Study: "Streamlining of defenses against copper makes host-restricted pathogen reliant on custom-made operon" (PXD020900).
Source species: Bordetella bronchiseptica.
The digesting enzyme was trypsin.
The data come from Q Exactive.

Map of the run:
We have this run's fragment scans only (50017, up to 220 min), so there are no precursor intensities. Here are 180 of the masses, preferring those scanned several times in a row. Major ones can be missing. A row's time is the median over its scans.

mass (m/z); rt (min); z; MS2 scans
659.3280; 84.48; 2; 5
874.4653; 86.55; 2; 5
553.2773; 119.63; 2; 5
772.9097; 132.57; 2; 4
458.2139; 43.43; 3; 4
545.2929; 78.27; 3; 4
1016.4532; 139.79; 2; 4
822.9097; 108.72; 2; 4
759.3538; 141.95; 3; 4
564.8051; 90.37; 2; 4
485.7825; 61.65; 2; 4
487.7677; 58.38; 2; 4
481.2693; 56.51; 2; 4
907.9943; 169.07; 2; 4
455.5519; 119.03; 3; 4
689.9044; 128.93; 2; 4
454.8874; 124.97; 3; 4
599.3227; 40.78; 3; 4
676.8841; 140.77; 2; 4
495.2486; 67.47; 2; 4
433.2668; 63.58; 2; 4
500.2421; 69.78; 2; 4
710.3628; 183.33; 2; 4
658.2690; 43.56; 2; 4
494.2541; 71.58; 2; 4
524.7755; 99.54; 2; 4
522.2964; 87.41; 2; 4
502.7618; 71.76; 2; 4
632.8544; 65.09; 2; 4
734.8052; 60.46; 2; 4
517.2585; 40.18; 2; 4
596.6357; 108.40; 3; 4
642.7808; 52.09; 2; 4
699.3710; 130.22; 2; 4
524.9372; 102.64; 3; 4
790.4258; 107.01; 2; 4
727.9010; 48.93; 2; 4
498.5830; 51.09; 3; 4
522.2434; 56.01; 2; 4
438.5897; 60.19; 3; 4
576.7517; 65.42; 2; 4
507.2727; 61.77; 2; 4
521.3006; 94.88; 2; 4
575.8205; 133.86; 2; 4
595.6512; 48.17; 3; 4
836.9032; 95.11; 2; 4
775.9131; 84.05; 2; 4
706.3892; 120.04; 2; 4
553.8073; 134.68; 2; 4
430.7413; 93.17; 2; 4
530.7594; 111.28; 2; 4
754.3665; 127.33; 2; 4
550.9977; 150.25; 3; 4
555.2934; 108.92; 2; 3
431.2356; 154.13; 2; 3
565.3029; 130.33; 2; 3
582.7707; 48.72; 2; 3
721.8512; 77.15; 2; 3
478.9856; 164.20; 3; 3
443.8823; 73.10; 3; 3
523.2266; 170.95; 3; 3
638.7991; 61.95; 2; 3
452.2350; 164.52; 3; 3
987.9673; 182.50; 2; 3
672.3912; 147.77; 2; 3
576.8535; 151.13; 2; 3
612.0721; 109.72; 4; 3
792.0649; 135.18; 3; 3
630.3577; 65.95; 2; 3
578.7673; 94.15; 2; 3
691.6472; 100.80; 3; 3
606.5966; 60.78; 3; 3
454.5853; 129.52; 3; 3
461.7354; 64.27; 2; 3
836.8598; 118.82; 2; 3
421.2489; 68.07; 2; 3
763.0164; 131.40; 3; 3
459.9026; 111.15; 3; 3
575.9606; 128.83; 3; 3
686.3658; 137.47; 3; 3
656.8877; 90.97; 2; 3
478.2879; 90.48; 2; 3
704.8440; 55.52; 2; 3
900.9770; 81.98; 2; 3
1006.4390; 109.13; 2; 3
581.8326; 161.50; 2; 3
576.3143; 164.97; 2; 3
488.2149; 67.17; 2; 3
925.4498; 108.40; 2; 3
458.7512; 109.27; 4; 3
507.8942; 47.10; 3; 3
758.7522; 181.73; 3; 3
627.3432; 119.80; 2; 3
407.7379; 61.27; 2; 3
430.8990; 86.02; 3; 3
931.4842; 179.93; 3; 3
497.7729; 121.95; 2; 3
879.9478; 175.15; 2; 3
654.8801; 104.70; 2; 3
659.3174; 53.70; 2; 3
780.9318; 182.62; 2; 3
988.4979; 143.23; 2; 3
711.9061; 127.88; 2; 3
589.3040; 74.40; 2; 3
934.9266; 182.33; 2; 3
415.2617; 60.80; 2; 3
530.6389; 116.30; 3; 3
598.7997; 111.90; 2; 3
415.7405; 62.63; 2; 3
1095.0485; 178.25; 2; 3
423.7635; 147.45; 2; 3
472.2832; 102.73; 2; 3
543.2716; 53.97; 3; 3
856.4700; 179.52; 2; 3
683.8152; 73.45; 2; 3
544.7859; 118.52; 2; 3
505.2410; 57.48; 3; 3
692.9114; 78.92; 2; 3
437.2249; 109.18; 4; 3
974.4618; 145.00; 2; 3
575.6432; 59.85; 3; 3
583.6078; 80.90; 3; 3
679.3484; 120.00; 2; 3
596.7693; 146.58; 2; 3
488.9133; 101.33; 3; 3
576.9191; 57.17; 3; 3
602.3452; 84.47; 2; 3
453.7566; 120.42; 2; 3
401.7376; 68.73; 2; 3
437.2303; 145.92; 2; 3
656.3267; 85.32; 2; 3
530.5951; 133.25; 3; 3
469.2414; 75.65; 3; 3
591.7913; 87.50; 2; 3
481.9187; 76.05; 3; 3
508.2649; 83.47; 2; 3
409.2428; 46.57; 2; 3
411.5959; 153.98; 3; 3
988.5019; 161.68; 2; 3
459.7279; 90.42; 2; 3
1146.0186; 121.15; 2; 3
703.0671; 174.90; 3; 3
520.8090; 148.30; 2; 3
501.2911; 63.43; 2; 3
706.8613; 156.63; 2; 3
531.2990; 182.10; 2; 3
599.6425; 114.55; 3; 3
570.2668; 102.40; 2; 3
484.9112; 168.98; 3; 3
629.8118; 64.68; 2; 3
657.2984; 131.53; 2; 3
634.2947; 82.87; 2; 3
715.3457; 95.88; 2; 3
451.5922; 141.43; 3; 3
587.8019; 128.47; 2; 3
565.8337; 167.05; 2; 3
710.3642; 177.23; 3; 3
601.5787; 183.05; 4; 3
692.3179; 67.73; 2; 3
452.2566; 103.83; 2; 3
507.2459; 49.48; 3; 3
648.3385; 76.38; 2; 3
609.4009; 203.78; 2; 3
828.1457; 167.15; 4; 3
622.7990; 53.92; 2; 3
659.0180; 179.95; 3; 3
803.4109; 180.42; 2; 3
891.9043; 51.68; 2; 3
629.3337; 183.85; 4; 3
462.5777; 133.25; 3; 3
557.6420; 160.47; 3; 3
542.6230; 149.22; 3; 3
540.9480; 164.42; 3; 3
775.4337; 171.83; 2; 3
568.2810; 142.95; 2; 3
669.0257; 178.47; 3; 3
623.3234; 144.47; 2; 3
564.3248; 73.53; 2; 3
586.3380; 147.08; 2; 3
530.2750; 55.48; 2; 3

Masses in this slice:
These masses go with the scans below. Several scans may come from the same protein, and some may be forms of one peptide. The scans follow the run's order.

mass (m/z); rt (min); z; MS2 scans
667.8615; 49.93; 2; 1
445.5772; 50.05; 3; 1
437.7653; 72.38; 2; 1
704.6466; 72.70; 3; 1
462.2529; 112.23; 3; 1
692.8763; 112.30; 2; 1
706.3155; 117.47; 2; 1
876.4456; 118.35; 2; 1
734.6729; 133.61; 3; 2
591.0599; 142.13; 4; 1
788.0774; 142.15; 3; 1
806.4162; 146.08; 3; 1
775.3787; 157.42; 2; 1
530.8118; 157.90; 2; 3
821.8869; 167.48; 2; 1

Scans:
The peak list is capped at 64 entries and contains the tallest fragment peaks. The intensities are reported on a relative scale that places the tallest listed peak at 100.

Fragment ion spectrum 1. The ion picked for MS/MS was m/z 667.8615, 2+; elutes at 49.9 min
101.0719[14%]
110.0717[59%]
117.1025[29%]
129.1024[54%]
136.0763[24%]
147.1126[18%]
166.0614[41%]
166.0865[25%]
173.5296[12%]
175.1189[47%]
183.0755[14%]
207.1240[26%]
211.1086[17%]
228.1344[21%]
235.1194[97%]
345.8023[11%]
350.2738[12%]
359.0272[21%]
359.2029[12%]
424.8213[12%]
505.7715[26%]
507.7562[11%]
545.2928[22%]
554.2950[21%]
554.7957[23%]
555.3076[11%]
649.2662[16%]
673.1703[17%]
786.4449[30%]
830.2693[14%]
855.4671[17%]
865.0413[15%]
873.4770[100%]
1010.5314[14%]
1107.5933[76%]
Interpreted peaks:
175.1189,y1
786.4449,y7
873.4770,y8
1010.5314,y9
505.7715,y9²⁺
1107.5933,y10
554.2950,y10²⁺
228.1344,b2
855.4671,y8-H2O
545.2928,y10-H2O²⁺
211.1086,b2-NH3
207.1240,int. PH-CO
235.1194,int. PH
101.0719,Q immonium
110.0717,H immonium
554.7957,y10²⁺ isotope
Potential peptides:
- VQPHSAQAEVLR	90%
From: Ribosome maturation factor RimM (rimM, Q7WHM0)

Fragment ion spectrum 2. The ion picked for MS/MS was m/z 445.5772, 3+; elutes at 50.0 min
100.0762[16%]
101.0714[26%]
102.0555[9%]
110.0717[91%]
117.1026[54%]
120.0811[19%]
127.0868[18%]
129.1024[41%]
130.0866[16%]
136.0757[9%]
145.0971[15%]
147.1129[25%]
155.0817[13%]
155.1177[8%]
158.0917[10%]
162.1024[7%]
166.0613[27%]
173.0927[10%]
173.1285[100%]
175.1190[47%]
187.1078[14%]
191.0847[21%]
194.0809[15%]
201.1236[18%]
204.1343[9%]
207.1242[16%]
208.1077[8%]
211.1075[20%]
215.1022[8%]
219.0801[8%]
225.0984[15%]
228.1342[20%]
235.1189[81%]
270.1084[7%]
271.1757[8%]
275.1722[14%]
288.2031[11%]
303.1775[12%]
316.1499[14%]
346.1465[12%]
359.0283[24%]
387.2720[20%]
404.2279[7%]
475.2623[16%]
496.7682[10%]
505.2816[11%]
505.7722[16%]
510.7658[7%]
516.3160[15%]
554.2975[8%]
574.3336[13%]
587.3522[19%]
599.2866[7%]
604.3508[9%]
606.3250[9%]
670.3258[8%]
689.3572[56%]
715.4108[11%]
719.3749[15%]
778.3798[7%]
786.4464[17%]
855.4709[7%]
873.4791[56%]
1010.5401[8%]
The same neutral mass as scan 1, at another charge and at about the same time. The peaks in common include that scan's b2, y1, y7, y8, y9, y9²⁺ and y10²⁺.
Interpreted peaks:
175.1190,y1
288.2031,y2
387.2720,y3
516.3160,y4
587.3522,y5
715.4108,y6
786.4464,y7
873.4791,y8
1010.5401,y9
505.7722,y9²⁺
554.2975,y10²⁺
228.1342,b2
158.0917,y1-NH3
271.1757,y2-NH3
855.4709,y8-H2O
496.7682,y9-H2O²⁺
211.1075,b2-NH3
101.0714,Q immonium
102.0555,E immonium
110.0717,H immonium
Potential peptides:
- VQPHSAQAEVLR	99%
From: Ribosome maturation factor RimM (rimM, Q7WHM0)

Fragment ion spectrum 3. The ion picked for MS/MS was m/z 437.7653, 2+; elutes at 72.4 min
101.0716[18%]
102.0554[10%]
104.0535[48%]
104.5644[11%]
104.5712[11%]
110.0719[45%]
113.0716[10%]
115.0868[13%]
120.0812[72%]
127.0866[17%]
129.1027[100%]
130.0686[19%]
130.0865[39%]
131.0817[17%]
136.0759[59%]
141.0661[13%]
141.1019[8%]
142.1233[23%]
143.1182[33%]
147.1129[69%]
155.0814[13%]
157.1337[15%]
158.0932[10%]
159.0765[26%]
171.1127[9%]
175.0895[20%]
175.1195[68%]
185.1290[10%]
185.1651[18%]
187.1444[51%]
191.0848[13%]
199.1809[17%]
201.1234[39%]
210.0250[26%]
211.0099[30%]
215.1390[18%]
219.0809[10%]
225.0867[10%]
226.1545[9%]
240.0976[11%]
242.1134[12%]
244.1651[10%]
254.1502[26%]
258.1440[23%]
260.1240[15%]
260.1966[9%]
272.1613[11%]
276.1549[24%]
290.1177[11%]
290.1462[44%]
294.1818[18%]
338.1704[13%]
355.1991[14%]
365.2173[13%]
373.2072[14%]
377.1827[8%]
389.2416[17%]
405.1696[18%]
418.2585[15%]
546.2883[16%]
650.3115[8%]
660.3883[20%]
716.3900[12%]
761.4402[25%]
Interpreted peaks:
147.1129,y1
276.1549,y2
389.2416,y3
660.3883,y6
761.4402,y7
215.1390,b2
272.1613,b3
373.2072,b4
129.1027,y1-H2O
130.0865,y1-NH3
258.1440,y2-H2O
254.1502,b3-H2O
355.1991,b4-H2O
187.1444,a2
244.1651,a3
242.1134,int. TGT-H2O
260.1240,int. TGT
102.0554,E immonium
Potential peptides:
- ITGTLIEK	99%
From: Holliday junction branch migration complex subunit RuvA (ruvA, Q7WGB6)

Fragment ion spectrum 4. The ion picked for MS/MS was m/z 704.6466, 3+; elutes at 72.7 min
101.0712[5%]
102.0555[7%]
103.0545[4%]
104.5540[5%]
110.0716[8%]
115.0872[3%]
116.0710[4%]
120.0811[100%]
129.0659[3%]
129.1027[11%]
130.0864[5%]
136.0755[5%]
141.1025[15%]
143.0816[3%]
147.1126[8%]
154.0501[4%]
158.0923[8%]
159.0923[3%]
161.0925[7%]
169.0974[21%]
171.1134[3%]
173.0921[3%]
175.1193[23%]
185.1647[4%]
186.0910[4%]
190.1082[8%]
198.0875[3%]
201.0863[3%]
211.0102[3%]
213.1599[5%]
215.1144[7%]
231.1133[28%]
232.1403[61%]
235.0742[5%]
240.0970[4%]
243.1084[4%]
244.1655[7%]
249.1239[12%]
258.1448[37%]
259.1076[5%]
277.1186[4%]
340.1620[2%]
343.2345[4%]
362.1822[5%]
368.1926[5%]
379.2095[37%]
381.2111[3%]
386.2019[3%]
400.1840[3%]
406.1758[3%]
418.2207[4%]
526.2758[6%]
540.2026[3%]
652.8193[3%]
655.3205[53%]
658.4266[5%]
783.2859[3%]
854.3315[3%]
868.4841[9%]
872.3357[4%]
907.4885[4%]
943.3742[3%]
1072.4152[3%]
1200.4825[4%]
Interpreted peaks: no assignments
Potential peptides: none found

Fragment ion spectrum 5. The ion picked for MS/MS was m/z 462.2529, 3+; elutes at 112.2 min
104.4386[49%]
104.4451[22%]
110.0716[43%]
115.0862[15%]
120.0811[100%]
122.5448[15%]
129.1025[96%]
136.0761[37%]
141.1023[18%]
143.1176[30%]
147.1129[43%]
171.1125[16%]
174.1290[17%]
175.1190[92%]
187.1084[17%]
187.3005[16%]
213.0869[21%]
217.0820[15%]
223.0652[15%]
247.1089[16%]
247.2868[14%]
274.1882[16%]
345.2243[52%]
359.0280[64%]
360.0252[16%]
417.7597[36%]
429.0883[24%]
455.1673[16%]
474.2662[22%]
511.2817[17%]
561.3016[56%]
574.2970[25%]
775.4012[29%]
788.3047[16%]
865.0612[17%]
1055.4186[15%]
Interpreted peaks:
175.1190,y1
345.2243,y3
474.2662,y4
561.3016,y5
775.4012,y7
511.2817,b5
Potential peptides:
- KLPDGVDVSEGIR	99%
From: Holliday junction branch migration complex subunit RuvA (ruvA, Q7WGB6)

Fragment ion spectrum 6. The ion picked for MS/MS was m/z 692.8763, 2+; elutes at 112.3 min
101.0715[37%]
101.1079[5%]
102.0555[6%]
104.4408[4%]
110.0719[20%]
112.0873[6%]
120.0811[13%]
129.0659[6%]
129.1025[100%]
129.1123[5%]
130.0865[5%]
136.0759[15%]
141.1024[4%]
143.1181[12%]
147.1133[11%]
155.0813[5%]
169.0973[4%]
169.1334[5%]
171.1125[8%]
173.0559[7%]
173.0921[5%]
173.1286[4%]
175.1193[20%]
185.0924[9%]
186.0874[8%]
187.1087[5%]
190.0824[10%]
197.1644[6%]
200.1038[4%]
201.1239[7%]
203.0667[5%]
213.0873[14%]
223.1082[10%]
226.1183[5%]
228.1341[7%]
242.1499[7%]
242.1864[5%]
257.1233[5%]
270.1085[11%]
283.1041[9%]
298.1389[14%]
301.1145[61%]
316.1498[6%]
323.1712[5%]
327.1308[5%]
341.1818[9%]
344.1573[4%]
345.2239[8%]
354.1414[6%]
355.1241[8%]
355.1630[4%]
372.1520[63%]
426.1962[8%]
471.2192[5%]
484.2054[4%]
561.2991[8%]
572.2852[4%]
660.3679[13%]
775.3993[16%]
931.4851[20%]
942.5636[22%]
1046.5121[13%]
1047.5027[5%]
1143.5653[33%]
Same neutral mass as scan 5, in a different charge state and at about the same time. Recurring here: that scan's y1, y3, y5 and y7.
Interpreted peaks:
175.1193,y1
345.2239,y3
561.2991,y5
660.3679,y6
775.3993,y7
931.4851,y9
1046.5121,y10
1143.5653,y11
572.2852,y11²⁺
242.1864,b2
101.1079,a1
102.0555,E immonium
112.0873,R-NH3 immonium
129.1123,R immonium
Potential peptides:
- KLPDGVDVSEGIR	99%
From: Holliday junction branch migration complex subunit RuvA (ruvA, Q7WGB6)

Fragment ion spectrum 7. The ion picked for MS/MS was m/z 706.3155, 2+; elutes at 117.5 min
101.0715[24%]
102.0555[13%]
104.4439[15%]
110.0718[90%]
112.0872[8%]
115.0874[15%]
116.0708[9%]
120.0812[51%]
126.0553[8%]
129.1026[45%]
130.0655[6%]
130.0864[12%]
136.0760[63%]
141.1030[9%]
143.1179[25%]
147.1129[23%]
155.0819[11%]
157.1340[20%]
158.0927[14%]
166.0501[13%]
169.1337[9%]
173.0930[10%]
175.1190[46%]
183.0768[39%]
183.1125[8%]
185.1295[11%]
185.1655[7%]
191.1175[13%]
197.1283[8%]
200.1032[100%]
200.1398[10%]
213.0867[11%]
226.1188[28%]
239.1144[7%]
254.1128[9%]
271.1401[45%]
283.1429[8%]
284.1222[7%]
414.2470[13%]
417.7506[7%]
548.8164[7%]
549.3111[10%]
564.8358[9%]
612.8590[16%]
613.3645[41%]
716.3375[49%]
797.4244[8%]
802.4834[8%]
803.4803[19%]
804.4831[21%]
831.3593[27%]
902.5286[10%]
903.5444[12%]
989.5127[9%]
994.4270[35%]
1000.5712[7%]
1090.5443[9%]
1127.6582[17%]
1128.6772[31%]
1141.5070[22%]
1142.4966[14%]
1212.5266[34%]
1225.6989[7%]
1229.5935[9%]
Interpreted peaks:
175.1190,y1
716.3375,y5
831.3593,y6
994.4270,y7
1212.5266,y9
200.1032,b2
271.1401,b3
158.0927,y1-NH3
183.0768,b2-NH3
254.1128,b3-NH3
101.0715,Q immonium
112.0872,R-NH3 immonium
120.0812,F immonium
136.0760,Y immonium
Potential peptides:
- AQAFYDSYQYR	99%
From: PF07045 family protein (L490_3478, A0ABR4RJ35)

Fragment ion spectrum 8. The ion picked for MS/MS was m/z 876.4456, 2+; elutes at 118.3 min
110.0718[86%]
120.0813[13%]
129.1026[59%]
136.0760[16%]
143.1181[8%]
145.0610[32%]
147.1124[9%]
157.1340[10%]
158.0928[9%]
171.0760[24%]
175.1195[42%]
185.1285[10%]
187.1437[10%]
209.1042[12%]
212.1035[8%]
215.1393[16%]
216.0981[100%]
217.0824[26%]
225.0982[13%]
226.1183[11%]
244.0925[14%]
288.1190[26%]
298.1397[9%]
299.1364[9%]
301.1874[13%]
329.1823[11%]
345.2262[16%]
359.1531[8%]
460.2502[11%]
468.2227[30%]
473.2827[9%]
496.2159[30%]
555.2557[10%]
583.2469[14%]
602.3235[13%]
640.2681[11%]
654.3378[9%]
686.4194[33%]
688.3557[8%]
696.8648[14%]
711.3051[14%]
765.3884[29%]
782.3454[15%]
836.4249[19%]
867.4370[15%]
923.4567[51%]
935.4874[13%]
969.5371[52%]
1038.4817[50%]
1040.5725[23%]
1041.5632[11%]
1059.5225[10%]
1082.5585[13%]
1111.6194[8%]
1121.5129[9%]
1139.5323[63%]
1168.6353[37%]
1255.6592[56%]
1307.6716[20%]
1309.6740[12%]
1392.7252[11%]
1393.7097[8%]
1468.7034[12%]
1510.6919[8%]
Interpreted peaks:
175.1195,y1
345.2262,y3
686.4194,y6
969.5371,y9
1040.5725,y10
1111.6194,y11
1168.6353,y12
1255.6592,y13
1392.7252,y14
696.8648,y14²⁺
217.0824,b2
288.1190,b3
359.1531,b4
496.2159,b5
583.2469,b6
640.2681,b7
711.3051,b8
782.3454,b9
158.0928,y1-NH3
688.3557,y14-NH3²⁺
468.2227,a5
555.2557,a6
145.0610,int. SG
209.1042,int. AH
216.0981,int. SGA
225.0982,int. HS
110.0718,H immonium
Potential peptides:
- SEAAHSGAAPADLVELGR via the M+1 peak	99%
From: Ribosome maturation factor RimM (rimM, Q7WHM0)

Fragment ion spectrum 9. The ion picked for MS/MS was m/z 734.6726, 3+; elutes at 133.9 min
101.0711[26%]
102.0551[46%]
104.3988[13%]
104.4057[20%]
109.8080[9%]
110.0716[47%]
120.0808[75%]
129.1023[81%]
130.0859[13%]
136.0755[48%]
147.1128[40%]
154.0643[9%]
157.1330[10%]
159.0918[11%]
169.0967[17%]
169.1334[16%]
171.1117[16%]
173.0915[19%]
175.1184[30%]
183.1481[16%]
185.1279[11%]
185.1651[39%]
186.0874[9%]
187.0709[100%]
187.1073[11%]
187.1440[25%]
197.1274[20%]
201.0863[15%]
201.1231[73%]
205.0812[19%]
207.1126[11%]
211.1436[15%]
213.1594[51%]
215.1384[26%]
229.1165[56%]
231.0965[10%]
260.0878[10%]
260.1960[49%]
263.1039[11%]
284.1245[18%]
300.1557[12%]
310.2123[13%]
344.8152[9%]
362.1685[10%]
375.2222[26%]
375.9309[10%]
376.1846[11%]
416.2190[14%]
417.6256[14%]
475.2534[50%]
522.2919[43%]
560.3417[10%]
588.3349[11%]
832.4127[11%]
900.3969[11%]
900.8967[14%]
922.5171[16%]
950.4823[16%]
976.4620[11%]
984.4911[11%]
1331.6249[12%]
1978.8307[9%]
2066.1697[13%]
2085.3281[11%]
Interpreted peaks: no assignments
Potential peptides: unidentified

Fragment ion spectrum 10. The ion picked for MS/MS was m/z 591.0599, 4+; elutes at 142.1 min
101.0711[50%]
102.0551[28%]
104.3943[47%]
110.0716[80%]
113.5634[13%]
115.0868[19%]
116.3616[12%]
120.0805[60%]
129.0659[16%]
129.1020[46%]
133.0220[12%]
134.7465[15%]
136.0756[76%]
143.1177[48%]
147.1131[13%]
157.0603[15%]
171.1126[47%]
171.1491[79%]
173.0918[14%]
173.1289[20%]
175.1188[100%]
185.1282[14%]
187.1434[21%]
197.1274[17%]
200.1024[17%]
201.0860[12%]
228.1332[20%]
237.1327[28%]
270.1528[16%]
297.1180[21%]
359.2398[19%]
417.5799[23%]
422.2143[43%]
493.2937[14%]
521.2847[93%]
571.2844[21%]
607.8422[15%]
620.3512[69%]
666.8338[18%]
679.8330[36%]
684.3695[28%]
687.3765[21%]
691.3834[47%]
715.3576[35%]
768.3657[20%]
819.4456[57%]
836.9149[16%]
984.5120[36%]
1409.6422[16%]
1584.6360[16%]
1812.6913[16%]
Interpreted peaks:
175.1188,y1
359.2398,y3
687.3765,y6
679.8330,y12²⁺
715.3576,y13²⁺
237.1327,b2
422.2143,b5
521.2847,b6
620.3512,b7
691.3834,b8
819.4456,b9
228.1332,int. GAV
101.0711,Q immonium
102.0551,E immonium
110.0716,H immonium
Potential peptides:
- VHGGAVVAQLAGIDDRDQAEALR	99%
From: Ribosome maturation factor RimM (rimM, Q7WHM0)

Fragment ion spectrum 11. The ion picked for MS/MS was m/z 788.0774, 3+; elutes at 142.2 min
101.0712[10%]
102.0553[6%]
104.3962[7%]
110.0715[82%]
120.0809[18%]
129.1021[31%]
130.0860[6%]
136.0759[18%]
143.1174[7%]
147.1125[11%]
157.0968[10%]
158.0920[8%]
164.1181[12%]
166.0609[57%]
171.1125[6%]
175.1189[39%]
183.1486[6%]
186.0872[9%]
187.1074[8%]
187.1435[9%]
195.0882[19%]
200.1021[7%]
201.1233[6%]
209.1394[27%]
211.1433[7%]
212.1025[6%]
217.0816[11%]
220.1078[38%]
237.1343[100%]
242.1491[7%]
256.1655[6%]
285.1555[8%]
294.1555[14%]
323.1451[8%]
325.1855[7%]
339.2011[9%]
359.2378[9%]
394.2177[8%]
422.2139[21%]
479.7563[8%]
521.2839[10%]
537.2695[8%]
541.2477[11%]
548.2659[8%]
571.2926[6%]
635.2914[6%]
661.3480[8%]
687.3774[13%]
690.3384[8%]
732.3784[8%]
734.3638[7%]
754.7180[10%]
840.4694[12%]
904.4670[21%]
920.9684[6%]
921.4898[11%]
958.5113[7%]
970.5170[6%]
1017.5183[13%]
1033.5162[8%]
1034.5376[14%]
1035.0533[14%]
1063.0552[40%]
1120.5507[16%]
Interpreted peaks:
175.1189,y1
359.2378,y3
687.3774,y6
958.5113,y8
479.7563,y8²⁺
537.2695,y9²⁺
920.9684,y17²⁺
970.5170,y18²⁺
1034.5376,y20²⁺
1063.0552,y21²⁺
754.7180,y22³⁺
237.1343,b2
294.1555,b3
422.2139,b5
521.2839,b6
158.0920,y1-NH3
209.1394,a2
394.2177,a5
143.1174,int. AV-CO
171.1125,int. AV
186.0872,int. GGA
195.0882,int. HG
200.1021,int. AQ
242.1491,int. QL
285.1555,int. GGAV
323.1451,int. HGGA
101.0712,Q immonium
102.0553,E immonium
110.0715,H immonium
Potential peptides:
- VHGGAVVAQLAGIDDRDQAEALR via the M+1 peak	90%
From: Ribosome maturation factor RimM (rimM, Q7WHM0)

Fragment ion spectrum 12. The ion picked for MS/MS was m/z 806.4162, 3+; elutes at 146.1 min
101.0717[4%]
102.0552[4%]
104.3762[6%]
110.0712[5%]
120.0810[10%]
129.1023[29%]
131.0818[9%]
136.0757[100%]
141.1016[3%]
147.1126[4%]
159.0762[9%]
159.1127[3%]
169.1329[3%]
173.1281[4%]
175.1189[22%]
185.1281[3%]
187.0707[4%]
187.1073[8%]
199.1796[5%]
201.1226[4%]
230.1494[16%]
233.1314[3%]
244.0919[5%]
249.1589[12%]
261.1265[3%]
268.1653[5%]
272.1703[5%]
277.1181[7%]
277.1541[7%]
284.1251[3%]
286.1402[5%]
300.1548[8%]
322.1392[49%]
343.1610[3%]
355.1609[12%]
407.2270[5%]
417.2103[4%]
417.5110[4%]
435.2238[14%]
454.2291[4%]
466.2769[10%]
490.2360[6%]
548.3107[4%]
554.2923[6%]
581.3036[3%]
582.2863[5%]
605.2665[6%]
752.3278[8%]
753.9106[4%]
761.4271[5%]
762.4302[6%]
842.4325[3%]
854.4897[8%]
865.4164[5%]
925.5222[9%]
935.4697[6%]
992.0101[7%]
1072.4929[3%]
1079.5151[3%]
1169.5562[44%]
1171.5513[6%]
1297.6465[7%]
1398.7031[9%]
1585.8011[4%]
Interpreted peaks:
175.1189,y1
466.2769,y3
581.3036,y4
1169.5562,y9
1297.6465,y10
1398.7031,y11
842.4325,y14²⁺
935.4697,y16²⁺
992.0101,y17²⁺
159.0762,b2
322.1392,b3
435.2238,b4
548.3107,b5
417.2103,b4-H2O
131.0818,a2
407.2270,a4
159.1127,int. VS-CO
173.1281,int. VT-CO
185.1281,int. IA
187.0707,int. AD
187.1073,int. VS
201.1226,int. VT
230.1494,int. TK
249.1589,int. YL-CO
277.1541,int. YL
286.1402,int. ADV
300.1548,int. IAD
101.0717,Q immonium
102.0552,E immonium
136.0757,Y immonium
Potential peptides:
- SAYLIADVSVTKPAQYEDYKR	99%
From: PF07045 family protein (L490_3478, A0ABR4RJ35)

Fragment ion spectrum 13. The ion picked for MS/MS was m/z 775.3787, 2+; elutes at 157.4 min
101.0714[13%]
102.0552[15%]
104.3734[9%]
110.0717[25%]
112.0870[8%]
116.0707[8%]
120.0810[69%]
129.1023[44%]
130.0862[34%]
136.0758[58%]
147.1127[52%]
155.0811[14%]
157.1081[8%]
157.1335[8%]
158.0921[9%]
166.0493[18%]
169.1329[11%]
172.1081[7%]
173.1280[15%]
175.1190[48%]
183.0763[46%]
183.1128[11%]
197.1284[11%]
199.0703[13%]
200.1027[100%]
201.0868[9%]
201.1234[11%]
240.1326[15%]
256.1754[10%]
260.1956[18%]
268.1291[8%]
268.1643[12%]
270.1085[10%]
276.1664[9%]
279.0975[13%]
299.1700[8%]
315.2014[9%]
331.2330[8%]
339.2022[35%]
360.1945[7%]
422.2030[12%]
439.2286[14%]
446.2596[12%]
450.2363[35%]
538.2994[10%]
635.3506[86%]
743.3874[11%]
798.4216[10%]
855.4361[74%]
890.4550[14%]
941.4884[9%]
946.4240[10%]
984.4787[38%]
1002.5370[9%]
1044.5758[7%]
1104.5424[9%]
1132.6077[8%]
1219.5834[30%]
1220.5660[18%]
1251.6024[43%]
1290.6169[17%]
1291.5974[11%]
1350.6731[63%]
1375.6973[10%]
Interpreted peaks: no assignments
Potential peptides: unidentified

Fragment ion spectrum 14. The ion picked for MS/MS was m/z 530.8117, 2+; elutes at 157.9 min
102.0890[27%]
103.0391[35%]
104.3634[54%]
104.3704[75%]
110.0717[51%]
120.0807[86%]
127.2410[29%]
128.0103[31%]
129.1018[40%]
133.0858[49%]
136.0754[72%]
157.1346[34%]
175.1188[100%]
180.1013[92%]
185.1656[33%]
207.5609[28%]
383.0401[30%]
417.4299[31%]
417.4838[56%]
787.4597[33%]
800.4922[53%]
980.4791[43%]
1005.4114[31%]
Interpreted peaks: no assignments
Potential peptides: no reliable match

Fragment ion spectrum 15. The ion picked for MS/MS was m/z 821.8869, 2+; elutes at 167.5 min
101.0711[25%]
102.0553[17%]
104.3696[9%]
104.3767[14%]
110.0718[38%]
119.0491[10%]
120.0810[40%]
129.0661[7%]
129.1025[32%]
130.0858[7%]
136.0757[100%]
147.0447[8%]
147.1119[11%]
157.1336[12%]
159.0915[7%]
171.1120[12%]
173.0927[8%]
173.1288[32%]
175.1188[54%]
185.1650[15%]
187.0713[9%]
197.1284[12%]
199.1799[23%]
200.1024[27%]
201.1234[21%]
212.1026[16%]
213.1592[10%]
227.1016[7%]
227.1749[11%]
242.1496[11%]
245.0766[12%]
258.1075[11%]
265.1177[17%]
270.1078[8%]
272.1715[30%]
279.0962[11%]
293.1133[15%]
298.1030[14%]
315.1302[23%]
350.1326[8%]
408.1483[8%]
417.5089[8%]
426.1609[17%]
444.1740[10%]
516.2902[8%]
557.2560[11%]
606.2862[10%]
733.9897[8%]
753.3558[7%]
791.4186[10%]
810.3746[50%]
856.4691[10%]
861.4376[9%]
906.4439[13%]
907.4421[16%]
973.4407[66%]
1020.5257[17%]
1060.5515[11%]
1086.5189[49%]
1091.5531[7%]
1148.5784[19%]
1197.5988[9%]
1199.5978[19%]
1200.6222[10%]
Interpreted peaks:
175.1188,y1
606.2862,y6
753.3558,y7
810.3746,y8
973.4407,y9
1086.5189,y10
1199.5978,y11
245.0766,b2
444.1740,b4
557.2560,b5
298.1030,b3-H2O
426.1609,b4-H2O
102.0553,a1
187.0713,int. DA
199.1799,int. LL-CO
200.1024,int. AQ
227.1749,int. LL
242.1496,int. QL
315.1302,int. DAQ
101.0711,Q immonium
120.0810,F immonium
136.0757,Y immonium
Potential peptides:
- EDAQLLYGFGSSAER	99%
From: Holliday junction branch migration complex subunit RuvA (ruvA, Q7WGB6)

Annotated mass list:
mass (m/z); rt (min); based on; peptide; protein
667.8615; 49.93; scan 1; VQPHSAQAEVLR; rimM
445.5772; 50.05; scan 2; VQPHSAQAEVLR; rimM
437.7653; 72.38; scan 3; ITGTLIEK; ruvA
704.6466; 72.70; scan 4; unknown; -
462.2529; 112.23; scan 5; KLPDGVDVSEGIR; ruvA
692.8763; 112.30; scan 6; KLPDGVDVSEGIR; ruvA
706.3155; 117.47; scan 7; AQAFYDSYQYR; PF07045 family protein (A0ABR4RJ35)
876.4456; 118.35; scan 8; SEAAHSGAAPADLVELGR via the M+1 peak; rimM
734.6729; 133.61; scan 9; unknown; -
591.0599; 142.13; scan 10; VHGGAVVAQLAGIDDRDQAEALR; rimM
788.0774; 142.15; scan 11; VHGGAVVAQLAGIDDRDQAEALR via the M+1 peak; rimM
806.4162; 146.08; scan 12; SAYLIADVSVTKPAQYEDYKR; PF07045 family protein (A0ABR4RJ35)
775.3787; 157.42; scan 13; unknown; -
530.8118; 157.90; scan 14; unknown; -
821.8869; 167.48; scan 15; EDAQLLYGFGSSAER; ruvA

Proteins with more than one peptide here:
- Scans 1, 2, 8, 10 and 11: 3 peptides of Ribosome maturation factor RimM (rimM, Q7WHM0). These scans cover residues 2-19, 32-43 and 76-98 of its 207 residues.
- Scans 3, 5, 6 and 15: 3 peptides of Holliday junction branch migration complex subunit RuvA (ruvA, Q7WGB6). These scans cover residues 5-12, 55-69 and 170-182 of its 190 residues.
- Scans 7 and 12: 2 peptides of PF07045 family protein (L490_3478, A0ABR4RJ35). These scans cover residues 2-22 and 64-74 of its 94 residues.